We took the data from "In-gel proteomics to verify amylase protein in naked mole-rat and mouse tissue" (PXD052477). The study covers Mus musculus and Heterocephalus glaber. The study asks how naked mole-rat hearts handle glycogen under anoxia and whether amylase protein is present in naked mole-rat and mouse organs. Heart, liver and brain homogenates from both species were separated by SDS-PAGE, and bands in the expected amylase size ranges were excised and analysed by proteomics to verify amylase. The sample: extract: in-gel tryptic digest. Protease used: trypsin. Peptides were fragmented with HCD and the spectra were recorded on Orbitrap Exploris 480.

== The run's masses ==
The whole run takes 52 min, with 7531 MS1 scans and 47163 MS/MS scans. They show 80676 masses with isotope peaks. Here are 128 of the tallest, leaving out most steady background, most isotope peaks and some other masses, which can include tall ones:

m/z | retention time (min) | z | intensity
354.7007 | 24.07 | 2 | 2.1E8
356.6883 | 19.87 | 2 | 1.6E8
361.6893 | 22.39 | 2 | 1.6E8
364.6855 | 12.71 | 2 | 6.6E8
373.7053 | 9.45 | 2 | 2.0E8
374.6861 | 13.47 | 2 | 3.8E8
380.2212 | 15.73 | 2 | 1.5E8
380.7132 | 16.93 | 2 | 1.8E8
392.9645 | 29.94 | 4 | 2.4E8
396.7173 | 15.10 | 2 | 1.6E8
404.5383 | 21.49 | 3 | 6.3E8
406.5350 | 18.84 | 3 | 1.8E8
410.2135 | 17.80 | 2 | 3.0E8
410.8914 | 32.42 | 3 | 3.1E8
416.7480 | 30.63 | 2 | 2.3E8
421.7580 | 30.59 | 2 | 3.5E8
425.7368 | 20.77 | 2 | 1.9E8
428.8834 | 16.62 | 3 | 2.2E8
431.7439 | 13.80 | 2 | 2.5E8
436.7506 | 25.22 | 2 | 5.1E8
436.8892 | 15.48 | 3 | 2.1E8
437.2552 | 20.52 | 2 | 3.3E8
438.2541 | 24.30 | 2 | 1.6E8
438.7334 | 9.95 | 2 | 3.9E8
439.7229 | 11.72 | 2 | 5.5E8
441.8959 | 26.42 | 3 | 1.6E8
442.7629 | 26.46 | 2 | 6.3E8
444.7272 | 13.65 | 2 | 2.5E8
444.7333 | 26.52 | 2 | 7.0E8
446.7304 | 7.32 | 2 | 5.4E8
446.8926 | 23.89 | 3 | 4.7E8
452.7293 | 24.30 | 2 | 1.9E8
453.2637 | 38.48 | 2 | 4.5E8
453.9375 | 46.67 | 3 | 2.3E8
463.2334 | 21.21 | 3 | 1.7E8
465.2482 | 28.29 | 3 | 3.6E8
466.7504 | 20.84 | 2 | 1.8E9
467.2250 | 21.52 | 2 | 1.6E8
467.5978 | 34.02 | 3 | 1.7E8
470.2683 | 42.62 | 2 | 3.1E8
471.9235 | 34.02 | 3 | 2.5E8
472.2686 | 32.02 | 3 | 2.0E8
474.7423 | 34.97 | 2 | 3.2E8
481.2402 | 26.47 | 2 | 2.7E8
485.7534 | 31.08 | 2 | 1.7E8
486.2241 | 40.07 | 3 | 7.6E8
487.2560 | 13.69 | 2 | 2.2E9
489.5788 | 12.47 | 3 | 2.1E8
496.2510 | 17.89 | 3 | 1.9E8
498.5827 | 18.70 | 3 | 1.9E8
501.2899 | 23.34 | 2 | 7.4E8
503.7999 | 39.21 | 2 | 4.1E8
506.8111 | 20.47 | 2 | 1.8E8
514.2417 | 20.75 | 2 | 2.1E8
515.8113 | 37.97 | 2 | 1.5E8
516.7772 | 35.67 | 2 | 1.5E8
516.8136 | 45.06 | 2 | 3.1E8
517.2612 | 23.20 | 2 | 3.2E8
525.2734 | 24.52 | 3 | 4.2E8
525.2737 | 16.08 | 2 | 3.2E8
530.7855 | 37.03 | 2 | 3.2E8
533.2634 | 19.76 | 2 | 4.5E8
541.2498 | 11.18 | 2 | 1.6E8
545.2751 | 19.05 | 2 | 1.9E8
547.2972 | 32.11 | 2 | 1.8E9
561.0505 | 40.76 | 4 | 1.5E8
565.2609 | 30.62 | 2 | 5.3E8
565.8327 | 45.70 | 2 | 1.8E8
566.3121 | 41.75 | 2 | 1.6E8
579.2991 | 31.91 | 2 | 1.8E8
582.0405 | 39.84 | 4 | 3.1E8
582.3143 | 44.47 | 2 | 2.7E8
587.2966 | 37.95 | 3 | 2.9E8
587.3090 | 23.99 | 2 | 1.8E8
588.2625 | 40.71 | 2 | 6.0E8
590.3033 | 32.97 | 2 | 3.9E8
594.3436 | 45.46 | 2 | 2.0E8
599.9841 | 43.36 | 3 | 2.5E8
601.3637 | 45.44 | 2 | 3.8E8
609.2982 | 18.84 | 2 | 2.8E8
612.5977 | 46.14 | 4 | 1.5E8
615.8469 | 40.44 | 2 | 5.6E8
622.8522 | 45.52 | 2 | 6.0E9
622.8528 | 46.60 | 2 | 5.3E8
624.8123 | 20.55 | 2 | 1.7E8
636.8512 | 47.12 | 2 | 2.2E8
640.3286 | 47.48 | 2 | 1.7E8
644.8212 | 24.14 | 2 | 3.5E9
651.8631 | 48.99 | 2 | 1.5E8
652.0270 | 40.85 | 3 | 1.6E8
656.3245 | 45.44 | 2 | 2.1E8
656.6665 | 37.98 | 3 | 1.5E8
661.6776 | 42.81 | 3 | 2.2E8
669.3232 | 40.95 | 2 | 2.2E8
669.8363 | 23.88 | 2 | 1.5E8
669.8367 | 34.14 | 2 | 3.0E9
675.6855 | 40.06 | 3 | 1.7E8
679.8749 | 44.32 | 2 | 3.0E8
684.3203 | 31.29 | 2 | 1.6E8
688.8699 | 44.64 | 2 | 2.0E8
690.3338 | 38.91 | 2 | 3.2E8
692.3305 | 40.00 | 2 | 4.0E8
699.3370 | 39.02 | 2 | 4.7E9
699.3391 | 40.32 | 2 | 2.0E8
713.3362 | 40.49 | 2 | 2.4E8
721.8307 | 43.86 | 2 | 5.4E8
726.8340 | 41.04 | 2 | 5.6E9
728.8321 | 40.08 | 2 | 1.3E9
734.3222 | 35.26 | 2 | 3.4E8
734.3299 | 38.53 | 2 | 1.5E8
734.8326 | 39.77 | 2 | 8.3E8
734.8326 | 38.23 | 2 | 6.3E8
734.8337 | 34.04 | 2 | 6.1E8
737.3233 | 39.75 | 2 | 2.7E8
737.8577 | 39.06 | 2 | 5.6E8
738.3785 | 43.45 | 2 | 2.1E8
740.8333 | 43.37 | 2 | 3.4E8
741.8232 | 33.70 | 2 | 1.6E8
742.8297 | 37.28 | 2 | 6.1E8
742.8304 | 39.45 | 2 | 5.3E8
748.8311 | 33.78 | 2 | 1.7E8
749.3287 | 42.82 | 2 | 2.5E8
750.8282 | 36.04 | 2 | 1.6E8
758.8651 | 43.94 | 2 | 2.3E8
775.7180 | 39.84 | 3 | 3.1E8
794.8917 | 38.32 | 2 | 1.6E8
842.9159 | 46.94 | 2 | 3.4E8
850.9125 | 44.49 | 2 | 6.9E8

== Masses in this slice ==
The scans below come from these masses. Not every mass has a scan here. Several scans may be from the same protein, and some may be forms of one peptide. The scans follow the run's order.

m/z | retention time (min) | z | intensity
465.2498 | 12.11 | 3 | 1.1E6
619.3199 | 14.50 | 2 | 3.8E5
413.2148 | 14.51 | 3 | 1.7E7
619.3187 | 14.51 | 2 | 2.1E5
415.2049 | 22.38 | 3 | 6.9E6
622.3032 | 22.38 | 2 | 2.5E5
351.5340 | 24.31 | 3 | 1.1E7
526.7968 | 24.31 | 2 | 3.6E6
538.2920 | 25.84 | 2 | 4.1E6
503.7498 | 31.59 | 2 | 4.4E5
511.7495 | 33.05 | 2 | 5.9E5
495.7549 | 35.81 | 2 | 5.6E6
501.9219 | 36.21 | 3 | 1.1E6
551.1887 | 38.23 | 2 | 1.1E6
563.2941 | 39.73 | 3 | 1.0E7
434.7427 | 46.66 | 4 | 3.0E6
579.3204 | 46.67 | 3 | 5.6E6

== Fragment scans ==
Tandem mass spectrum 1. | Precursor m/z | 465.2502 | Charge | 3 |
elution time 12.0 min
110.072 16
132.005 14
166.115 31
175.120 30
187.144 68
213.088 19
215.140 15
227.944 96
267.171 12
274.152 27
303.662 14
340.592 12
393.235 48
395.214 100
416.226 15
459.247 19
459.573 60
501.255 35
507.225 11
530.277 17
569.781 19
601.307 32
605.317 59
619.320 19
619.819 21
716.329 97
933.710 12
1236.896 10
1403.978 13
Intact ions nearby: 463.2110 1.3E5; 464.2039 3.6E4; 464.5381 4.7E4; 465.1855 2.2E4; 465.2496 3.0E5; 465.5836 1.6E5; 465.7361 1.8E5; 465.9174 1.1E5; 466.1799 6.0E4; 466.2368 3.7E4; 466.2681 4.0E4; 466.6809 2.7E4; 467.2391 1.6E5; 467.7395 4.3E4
Candidates, best first:
1. RVHPDLESERR: almost certain
Ions assigned:
175.120  y1
166.115  y2++
274.152  y4++
395.214  y6++
501.255  y8++
569.781  y9++
619.320  y10++
393.235  b3
605.317  b5
601.307  b10-H2O++
459.247  precursor-H2O+++
459.573  precursor-NH3+++
213.088  PD internal
110.072  immonium H
619.819  y10++ M+1

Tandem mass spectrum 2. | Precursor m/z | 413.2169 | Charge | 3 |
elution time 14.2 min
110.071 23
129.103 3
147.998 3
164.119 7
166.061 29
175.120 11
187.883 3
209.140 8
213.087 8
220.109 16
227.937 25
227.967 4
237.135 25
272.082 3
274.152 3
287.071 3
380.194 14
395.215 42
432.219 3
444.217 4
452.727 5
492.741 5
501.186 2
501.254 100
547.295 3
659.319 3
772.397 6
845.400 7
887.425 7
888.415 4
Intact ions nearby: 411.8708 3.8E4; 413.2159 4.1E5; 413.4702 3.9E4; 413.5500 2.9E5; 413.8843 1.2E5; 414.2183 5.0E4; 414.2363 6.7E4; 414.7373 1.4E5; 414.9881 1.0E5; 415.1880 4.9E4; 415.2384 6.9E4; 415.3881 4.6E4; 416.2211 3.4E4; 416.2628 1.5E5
Against scan 1, the neutral mass is about 156.10 Da lighter. The peaks in common include that scan's y1, y4++, y6++ and y8++. Shifted by that mass: scan 1's b3 to 237.135 (b2 here).
Candidates, best first:
1. VHPDLESERR: highly likely
Ions assigned:
175.120  y1
547.295  y4
274.152  y4++
395.215  y6++
452.727  y7++
501.254  y8++
380.194  y9+++
237.135  b2
772.397  y6-NH3
887.425  y7-NH3
444.217  y7-NH3++
492.741  y8-NH3++
209.140  a2
213.087  PD internal
110.071  immonium H

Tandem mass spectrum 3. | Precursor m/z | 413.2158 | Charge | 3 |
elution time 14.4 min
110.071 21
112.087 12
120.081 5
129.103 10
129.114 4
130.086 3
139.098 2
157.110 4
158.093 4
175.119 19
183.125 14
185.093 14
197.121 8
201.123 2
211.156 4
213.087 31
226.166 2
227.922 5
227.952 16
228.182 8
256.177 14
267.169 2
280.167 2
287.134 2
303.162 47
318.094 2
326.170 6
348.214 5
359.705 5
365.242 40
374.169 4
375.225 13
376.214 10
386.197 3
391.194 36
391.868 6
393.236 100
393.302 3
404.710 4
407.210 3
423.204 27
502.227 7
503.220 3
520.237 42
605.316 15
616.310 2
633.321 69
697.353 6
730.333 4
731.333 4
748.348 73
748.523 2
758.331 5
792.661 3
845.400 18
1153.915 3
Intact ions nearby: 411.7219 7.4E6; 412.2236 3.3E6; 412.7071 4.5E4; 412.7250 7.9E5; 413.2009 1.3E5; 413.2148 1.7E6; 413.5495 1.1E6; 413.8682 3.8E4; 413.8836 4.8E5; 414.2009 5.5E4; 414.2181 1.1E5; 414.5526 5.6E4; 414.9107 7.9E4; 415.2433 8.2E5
Against scan 1, the neutral mass is about 156.10 Da lighter. Shared peaks include scan 1's b3, b5 and y1. Moved by the same mass, divided by the ion's charge: scan 1's y8++ to 423.204 (y7++ here).
Candidates, best first:
1. RVHPDLESER: almost certain
Ions assigned:
175.119  y1
391.194  y3
520.237  y4
633.321  y5
748.348  y6
845.400  y7
423.204  y7++
256.177  b2
393.236  b3
197.121  b3++
605.316  b5
303.162  b5++
359.705  b6++
157.110  y1-H2O
158.093  y1-NH3
287.134  y2-NH3
374.169  y3-NH3
502.227  y4-H2O
730.333  y6-H2O
120.081  b2-NH3++
375.225  b3-H2O
129.114  a1
228.182  a2
365.242  a3
407.210  precursor-H2O+++
185.093  PD-CO internal
213.087  PD internal
326.170  PDL internal
110.071  immonium H
112.087  immonium R-NH3

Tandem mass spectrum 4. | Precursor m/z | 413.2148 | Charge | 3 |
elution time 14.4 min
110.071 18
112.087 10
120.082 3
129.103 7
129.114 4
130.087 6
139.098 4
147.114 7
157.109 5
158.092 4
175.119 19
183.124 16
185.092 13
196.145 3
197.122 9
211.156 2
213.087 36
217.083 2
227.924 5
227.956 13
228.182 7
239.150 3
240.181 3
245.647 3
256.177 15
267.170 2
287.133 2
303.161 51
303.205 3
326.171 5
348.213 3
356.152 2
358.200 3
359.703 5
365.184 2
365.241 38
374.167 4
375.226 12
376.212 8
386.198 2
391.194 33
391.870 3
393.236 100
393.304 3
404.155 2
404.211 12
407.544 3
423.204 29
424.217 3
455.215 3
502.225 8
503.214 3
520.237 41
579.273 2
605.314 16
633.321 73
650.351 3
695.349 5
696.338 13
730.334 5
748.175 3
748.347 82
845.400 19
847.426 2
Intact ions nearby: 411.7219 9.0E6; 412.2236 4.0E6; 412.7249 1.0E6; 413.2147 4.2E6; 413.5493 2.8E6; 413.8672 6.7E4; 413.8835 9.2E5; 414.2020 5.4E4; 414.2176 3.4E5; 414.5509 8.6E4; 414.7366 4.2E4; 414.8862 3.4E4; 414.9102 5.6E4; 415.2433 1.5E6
The same precursor as scan 3 and at about the same time. Shared peaks include scan 3's b6++, y1, y3, y4, y5, y6, y7 and y7++.
Candidates, best first:
1. RVHPDLESER: almost certain
Ions assigned:
175.119  y1
391.194  y3
520.237  y4
633.321  y5
748.347  y6
845.400  y7
423.204  y7++
256.177  b2
393.236  b3
197.122  b3++
245.647  b4++
605.314  b5
303.161  b5++
359.703  b6++
157.109  y1-H2O
158.092  y1-NH3
287.133  y2-NH3
374.167  y3-NH3
502.225  y4-H2O
503.214  y4-NH3
730.334  y6-H2O
239.150  b2-NH3
375.226  b3-H2O
376.212  b3-NH3
129.114  a1
228.182  a2
365.241  a3
185.092  PD-CO internal
213.087  PD internal
217.083  ES internal
326.171  PDL internal
455.215  PDLE internal
110.071  immonium H
112.087  immonium R-NH3

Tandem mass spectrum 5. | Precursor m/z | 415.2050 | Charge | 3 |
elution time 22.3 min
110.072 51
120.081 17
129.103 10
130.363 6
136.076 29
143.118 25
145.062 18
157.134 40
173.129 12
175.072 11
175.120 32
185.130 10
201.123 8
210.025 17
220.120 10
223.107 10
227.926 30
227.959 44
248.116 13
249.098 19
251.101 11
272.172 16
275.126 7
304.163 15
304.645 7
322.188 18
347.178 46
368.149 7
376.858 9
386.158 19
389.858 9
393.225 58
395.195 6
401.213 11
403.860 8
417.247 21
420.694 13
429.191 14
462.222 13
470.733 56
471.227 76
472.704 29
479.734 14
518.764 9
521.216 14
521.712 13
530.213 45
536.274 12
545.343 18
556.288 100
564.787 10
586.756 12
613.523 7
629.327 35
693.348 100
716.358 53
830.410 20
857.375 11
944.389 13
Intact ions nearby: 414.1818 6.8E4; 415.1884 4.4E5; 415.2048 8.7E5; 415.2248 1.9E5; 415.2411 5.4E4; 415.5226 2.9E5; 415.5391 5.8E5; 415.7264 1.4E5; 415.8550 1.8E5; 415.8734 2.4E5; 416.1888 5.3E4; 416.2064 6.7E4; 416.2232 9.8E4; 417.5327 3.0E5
Candidates, best first:
1. DGLQHHYAFR: almost certain
Ions assigned:
175.120  y1
322.188  y2
393.225  y3
556.288  y4
693.348  y5
347.178  y5++
830.410  y6
479.734  y7++
536.274  y8++
564.787  y9++
471.227  y7-NH3++
145.062  a2
275.126  HH internal
110.072  immonium H
120.081  immonium F
136.076  immonium Y

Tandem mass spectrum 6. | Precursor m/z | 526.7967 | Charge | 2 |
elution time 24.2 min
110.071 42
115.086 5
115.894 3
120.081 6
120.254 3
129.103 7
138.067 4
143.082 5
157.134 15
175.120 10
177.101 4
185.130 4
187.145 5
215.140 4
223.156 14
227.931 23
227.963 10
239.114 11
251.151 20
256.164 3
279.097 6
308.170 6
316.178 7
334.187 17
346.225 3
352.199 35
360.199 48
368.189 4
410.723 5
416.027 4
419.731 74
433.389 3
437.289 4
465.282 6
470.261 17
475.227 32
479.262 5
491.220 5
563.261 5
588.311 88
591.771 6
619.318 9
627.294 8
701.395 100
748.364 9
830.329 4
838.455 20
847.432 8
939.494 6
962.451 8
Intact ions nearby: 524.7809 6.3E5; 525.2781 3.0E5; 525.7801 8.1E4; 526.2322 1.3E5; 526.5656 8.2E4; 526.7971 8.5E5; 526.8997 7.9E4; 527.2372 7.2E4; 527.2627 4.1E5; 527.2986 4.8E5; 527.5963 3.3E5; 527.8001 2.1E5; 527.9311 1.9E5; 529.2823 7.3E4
Candidates, best first:
1. LTHLLDGGAR: almost certain
Ions assigned:
175.120  y1
360.199  y4
475.227  y5
588.311  y6
701.395  y7
838.455  y8
419.731  y8++
939.494  y9
215.140  b2
352.199  b3
465.282  b4
410.723  y8-H2O++
334.187  b3-H2O
187.145  a2
437.289  a4
223.156  HL-CO internal
239.114  TH internal
251.151  HL internal
479.262  HLLD internal
110.071  immonium H

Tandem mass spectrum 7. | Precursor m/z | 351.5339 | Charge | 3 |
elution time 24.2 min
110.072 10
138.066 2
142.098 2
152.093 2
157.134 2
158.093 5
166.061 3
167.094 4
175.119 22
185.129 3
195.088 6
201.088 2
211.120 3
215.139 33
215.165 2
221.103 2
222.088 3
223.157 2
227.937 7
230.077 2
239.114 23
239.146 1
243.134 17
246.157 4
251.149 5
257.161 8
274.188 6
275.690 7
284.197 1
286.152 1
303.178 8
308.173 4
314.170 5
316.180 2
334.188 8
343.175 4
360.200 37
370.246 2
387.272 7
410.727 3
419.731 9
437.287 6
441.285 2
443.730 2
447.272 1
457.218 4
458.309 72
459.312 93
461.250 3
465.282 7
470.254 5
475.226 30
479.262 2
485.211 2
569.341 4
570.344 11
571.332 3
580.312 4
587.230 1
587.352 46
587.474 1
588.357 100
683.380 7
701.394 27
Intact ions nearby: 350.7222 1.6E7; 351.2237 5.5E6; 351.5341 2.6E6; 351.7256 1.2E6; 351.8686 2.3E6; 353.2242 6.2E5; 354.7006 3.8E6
Same neutral mass as scan 6, at another charge and at about the same time. Shared peaks include scan 6's b2, b4, y1, y4, y5, y7 and y8++.
Candidates, best first:
1. LTHLLDGGAR: almost certain
Ions assigned:
175.119  y1
246.157  y2
303.178  y3
152.093  y3++
360.200  y4
475.226  y5
701.394  y7
419.731  y8++
470.254  y9++
215.139  b2
465.282  b4
158.093  y1-NH3
286.152  y3-NH3
343.175  y4-NH3
457.218  y5-H2O
683.380  y7-H2O
410.727  y8-H2O++
461.250  y9-H2O++
334.188  b3-H2O
447.272  b4-H2O
437.287  a4
230.077  DGG internal
479.262  HLLD internal
110.072  immonium H

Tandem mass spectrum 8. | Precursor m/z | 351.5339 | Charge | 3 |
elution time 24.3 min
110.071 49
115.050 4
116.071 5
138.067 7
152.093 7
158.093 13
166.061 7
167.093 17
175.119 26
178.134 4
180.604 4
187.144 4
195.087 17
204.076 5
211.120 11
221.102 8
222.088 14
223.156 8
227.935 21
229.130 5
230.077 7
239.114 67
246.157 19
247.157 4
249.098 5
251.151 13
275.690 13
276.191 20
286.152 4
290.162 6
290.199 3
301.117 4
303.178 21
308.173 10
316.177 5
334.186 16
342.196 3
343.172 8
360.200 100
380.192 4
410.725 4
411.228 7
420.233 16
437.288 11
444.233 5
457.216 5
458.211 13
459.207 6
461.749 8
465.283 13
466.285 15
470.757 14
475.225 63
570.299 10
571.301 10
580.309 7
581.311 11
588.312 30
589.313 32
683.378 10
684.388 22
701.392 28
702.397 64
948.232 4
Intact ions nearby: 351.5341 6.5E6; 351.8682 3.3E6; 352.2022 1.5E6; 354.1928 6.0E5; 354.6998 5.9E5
Same precursor as scan 7 and at about the same time. Recurring here: scan 7's b4, y1, y2, y3, y3++, y4, y5 and y7.
Candidates, best first:
1. LTHLLDGGAR: almost certain
Ions assigned:
175.119  y1
246.157  y2
303.178  y3
152.093  y3++
360.200  y4
180.604  y4++
475.225  y5
588.312  y6
701.392  y7
465.283  b4
158.093  y1-NH3
229.130  y2-NH3
286.152  y3-NH3
343.172  y4-NH3
457.216  y5-H2O
570.299  y6-H2O
683.378  y7-H2O
342.196  y7-H2O++
410.725  y8-H2O++
334.186  b3-H2O
187.144  a2
437.288  a4
115.050  GG internal
211.120  TH-CO internal
223.156  HL-CO internal
230.077  DGG internal
239.114  TH internal
251.151  HL internal
301.117  DGGA internal
110.071  immonium H

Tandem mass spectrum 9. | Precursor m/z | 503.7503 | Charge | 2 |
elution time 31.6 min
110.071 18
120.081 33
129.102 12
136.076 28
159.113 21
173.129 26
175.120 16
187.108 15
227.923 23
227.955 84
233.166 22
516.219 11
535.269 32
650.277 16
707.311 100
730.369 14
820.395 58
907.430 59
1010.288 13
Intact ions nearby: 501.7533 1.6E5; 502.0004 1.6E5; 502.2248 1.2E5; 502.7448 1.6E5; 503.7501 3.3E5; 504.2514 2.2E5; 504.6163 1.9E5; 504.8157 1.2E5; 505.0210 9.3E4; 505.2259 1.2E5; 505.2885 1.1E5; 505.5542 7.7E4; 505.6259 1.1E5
Candidates, best first:
1. VSLGDAW(+15.99)SR: more likely than not
Ions assigned:
175.120  y1
535.269  y4
707.311  y6
820.395  y7
907.430  y8
187.108  b2
159.113  a2

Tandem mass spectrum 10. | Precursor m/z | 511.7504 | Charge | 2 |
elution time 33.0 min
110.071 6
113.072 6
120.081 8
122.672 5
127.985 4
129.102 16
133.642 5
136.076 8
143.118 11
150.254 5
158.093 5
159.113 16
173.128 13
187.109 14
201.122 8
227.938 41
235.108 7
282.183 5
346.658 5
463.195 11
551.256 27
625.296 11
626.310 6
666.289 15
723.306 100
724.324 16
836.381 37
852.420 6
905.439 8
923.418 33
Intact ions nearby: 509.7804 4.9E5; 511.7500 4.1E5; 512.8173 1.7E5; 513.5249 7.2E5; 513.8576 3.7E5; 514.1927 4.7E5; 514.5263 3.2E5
Candidates, best first:
1. VSLGDAW(+31.99)SR: highly likely
Ions assigned:
551.256  y4
666.289  y5
723.306  y6
836.381  y7
923.418  y8
187.109  b2
158.093  y1-NH3
463.195  y3-NH3
282.183  b3-H2O
159.113  a2
173.128  SL-CO internal
201.122  SL internal

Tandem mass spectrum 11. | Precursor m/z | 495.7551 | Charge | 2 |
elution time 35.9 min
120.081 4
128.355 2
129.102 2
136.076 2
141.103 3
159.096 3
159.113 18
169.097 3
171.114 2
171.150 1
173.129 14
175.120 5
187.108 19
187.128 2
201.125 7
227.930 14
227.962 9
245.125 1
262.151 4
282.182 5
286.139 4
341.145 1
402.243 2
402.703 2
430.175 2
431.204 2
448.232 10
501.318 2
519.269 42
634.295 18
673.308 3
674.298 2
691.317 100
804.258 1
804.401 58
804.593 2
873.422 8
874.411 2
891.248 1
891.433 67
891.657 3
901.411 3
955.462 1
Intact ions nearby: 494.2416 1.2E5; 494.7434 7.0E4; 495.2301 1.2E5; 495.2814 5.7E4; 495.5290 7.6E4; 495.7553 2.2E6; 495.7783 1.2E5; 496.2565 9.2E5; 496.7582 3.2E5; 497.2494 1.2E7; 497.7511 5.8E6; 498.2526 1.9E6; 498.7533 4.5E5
Relative to scan 10, the neutral mass is about 31.99 Da lighter. The peaks in common include scan 10's b2. Shifted by that mass: that scan's y4 to 519.269, y5 to 634.295, y6 to 691.317, y7 to 804.401, y8 to 891.433.
Candidates, best first:
1. VSLGDAWSR: almost certain
Ions assigned:
175.120  y1
262.151  y2
448.232  y3
519.269  y4
634.295  y5
691.317  y6
804.401  y7
402.703  y7++
891.433  y8
187.108  b2
245.125  y2-NH3
431.204  y3-NH3
673.308  y6-H2O
873.422  y8-H2O
874.411  y8-NH3
169.097  b2-H2O
282.182  b3-H2O
159.113  a2
171.114  LG internal
173.129  SL-CO internal
201.125  SL internal
286.139  LGD internal
430.175  GDAW internal

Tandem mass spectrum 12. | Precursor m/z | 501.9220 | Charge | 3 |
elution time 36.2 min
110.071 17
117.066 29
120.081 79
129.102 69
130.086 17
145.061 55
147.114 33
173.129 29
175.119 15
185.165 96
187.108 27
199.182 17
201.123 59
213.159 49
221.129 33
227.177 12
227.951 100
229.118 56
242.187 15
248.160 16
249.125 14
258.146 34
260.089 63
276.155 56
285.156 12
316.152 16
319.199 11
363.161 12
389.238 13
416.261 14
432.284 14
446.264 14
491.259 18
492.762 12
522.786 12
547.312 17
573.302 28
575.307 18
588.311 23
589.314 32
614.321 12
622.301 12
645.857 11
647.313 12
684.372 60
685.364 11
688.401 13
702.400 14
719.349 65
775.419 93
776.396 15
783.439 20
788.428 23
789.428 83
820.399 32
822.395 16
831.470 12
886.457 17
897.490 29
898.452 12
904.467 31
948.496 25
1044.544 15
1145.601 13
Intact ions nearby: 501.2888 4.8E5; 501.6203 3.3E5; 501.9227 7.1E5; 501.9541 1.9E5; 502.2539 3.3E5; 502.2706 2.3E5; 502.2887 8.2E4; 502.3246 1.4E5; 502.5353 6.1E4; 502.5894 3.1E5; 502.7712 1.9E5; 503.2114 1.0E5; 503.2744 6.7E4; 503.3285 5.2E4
Candidates, best first:
1. SGDVTFNVHDIATK: almost certain
Ions assigned:
147.114  y1
248.160  y2
319.199  y3
432.284  y4
547.312  y5
684.372  y6
783.439  y7
897.490  y8
1044.544  y9
522.786  y9++
1145.601  y10
573.302  y10++
145.061  b2
260.089  b3
129.102  y1-H2O
130.086  y1-NH3
614.321  y11-NH3++
117.066  a2
316.152  DVT internal
110.071  immonium H
120.081  immonium F

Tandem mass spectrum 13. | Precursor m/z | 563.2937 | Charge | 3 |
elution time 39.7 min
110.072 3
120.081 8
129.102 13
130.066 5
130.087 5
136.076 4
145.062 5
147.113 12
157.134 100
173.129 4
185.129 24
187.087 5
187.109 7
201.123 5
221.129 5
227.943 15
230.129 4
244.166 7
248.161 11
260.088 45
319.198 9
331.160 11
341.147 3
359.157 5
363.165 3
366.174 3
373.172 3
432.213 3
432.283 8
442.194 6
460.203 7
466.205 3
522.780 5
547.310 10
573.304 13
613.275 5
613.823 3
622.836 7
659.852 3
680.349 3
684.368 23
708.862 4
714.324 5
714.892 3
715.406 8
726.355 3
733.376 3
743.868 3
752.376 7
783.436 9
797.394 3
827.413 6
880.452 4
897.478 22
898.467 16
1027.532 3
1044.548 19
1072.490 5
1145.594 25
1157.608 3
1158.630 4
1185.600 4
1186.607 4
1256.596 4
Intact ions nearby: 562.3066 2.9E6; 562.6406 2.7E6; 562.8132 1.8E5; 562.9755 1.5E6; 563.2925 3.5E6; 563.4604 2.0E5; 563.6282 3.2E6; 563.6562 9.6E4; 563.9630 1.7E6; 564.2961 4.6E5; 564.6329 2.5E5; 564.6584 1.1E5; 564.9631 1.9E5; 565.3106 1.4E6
Relative to scan 12, the neutral mass is about 184.12 Da heavier. Shared peaks include scan 12's y5, y6, y7, y8, y9, y9++, y10 and y10++.
Candidates, best first:
1. AISGDVTFNVHDIATK: almost certain
Ions assigned:
147.113  y1
248.161  y2
319.198  y3
432.283  y4
547.310  y5
684.368  y6
783.436  y7
897.478  y8
1044.548  y9
522.780  y9++
1145.594  y10
573.304  y10++
622.836  y11++
680.349  y12++
708.862  y13++
752.376  y14++
185.129  b2
1256.596  b12
129.102  y1-H2O
130.087  y1-NH3
880.452  y8-NH3
743.868  y14-NH3++
157.134  a2
244.166  a3
145.062  SG internal
173.129  IS-CO internal
201.123  IS internal
260.088  SGD internal
359.157  SGDV internal
363.165  TFN internal
373.172  ISGD internal
466.205  NVHD internal
110.072  immonium H
120.081  immonium F

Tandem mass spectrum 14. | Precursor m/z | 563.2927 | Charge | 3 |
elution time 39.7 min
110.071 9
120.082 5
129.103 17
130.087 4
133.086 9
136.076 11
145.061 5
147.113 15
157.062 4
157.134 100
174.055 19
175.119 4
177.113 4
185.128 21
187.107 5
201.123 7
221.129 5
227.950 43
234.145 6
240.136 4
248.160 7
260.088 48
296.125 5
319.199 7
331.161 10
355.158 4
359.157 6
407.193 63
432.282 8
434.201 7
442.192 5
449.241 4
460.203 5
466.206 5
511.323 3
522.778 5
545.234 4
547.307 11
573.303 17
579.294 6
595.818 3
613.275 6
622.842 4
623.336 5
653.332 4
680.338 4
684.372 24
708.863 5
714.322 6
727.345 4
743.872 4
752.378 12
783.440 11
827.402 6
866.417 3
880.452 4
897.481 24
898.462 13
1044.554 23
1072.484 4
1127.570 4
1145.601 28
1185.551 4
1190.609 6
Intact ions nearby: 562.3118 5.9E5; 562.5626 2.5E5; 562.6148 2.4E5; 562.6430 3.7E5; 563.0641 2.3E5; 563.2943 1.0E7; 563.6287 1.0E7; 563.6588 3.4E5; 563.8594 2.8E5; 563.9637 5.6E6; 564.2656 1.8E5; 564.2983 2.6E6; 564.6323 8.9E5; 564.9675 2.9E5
Same precursor as scan 13 and at about the same time. The peaks in common include that scan's y8, y9, y9++, y10, y10++, y11++, y13++ and y14++.
Candidates, best first:
1. AISGDVTFNVHDIATK: almost certain
Ions assigned:
147.113  y1
248.160  y2
319.199  y3
432.282  y4
547.307  y5
684.372  y6
783.440  y7
897.481  y8
449.241  y8++
1044.554  y9
522.778  y9++
1145.601  y10
573.303  y10++
622.842  y11++
708.863  y13++
752.378  y14++
185.128  b2
129.103  y1-H2O
130.087  y1-NH3
880.452  y8-NH3
1127.570  y10-H2O
743.872  y14-NH3++
157.134  a2
145.061  SG internal
201.123  IS internal
260.088  SGD internal
359.157  SGDV internal
466.206  NVHD internal
110.071  immonium H
120.082  immonium F

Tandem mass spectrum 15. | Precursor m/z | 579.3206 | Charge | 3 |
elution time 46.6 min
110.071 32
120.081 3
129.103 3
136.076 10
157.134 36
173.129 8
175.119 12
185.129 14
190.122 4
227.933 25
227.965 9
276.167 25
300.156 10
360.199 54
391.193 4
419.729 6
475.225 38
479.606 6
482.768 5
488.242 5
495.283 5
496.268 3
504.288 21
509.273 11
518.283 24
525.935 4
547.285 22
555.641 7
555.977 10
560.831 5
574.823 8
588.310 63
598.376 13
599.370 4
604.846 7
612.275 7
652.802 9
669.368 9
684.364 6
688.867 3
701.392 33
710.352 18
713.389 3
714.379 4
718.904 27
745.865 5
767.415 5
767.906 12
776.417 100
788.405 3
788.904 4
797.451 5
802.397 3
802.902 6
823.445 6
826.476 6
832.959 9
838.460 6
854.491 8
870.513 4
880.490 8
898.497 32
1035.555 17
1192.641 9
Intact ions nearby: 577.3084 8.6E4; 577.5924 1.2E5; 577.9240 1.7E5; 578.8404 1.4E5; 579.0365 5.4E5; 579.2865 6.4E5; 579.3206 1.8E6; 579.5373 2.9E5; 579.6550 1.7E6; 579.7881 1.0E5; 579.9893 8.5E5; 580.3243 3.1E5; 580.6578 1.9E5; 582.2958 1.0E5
Compared with scan 7, this peptide measures about 683.36 Da heavier. The peaks in common include scan 7's y1, y4, y5, y7 and y8++. Shifted by that mass: that scan's b2 to 898.497 (b8 here).
Candidates, best first:
1. ALDVERLTHLLDGGAR: almost certain
Ions assigned:
175.119  y1
360.199  y4
475.225  y5
588.310  y6
701.392  y7
838.460  y8
419.729  y8++
604.846  y11++
669.368  y12++
718.904  y13++
479.606  y13+++
776.417  y14++
832.959  y15++
555.641  y15+++
185.129  b2
300.156  b3
684.364  b6
797.451  b7
898.497  b8
1035.555  b9
518.283  b9++
574.823  b10++
767.415  y14-H2O++
767.906  y14-NH3++
880.490  b8-H2O
509.273  b9-H2O++
157.134  a2
110.071  immonium H
555.977  y15+++ M+1

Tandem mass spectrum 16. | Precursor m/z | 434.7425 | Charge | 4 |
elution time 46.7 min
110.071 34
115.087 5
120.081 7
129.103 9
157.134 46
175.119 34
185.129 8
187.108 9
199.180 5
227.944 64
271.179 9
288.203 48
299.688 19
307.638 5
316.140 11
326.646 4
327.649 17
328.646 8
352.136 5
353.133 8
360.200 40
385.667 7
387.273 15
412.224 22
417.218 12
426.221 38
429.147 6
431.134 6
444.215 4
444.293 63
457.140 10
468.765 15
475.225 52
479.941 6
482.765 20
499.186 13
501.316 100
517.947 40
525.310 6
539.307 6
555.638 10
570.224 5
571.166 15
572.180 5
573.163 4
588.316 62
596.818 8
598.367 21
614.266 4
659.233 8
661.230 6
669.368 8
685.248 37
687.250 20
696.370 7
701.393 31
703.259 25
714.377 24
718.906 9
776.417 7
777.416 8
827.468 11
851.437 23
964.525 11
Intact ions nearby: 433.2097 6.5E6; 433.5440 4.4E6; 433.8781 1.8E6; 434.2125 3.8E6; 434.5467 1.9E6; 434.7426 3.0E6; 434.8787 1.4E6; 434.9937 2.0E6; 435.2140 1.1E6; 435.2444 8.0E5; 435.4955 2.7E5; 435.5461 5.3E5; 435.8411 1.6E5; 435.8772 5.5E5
The same neutral mass as scan 15, at another charge and at about the same time. Recurring here: scan 15's y4, y5, y6, y7, y12++, y13++, y14++ and y15+++.
Candidates, best first:
1. ALDVERLTHLLDGGAR: almost certain
Ions assigned:
175.119  y1
360.200  y4
475.225  y5
588.316  y6
701.393  y7
669.368  y12++
718.906  y13++
776.417  y14++
517.947  y14+++
555.638  y15+++
185.129  b2
157.134  a2
110.071  immonium H

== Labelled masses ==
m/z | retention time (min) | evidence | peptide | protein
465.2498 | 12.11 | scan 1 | RVHPDLESERR | Acox2
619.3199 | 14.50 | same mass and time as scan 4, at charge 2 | RVHPDLESER | Acox2
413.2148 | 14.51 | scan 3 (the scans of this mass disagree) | RVHPDLESER | Acox2
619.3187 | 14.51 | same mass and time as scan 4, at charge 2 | RVHPDLESER | Acox2
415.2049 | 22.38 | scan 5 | DGLQHHYAFR | Acox2
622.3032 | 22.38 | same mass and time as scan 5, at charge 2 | DGLQHHYAFR | Acox2
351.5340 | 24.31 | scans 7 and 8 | LTHLLDGGAR | Acox2
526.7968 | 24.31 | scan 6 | LTHLLDGGAR | Acox2
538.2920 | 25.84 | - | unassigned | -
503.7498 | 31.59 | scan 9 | VSLGDAW(+15.99)SR (uncertain) | Acox2, if the peptide is right
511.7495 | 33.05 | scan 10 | VSLGDAW(+31.99)SR | Acox2
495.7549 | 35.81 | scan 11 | VSLGDAWSR | Acox2
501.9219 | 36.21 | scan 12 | SGDVTFNVHDIATK | Acox2
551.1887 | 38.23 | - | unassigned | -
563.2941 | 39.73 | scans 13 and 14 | AISGDVTFNVHDIATK | Acox2
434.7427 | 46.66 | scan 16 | ALDVERLTHLLDGGAR | Acox2
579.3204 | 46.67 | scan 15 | ALDVERLTHLLDGGAR | Acox2

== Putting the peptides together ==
- Scans 1, 2, 3, 4, 5, 6, 7, 8, 10, 11, 12, 13, 14, 15 and 16: 9 peptides of Acyl-coenzyme A oxidase (Acox2, A0AAX6Q463, Heterocephalus glaber). These scans cover residues 8-27, 30-45 and 99-124 of its 709 residues. Scan 9 may belong here too.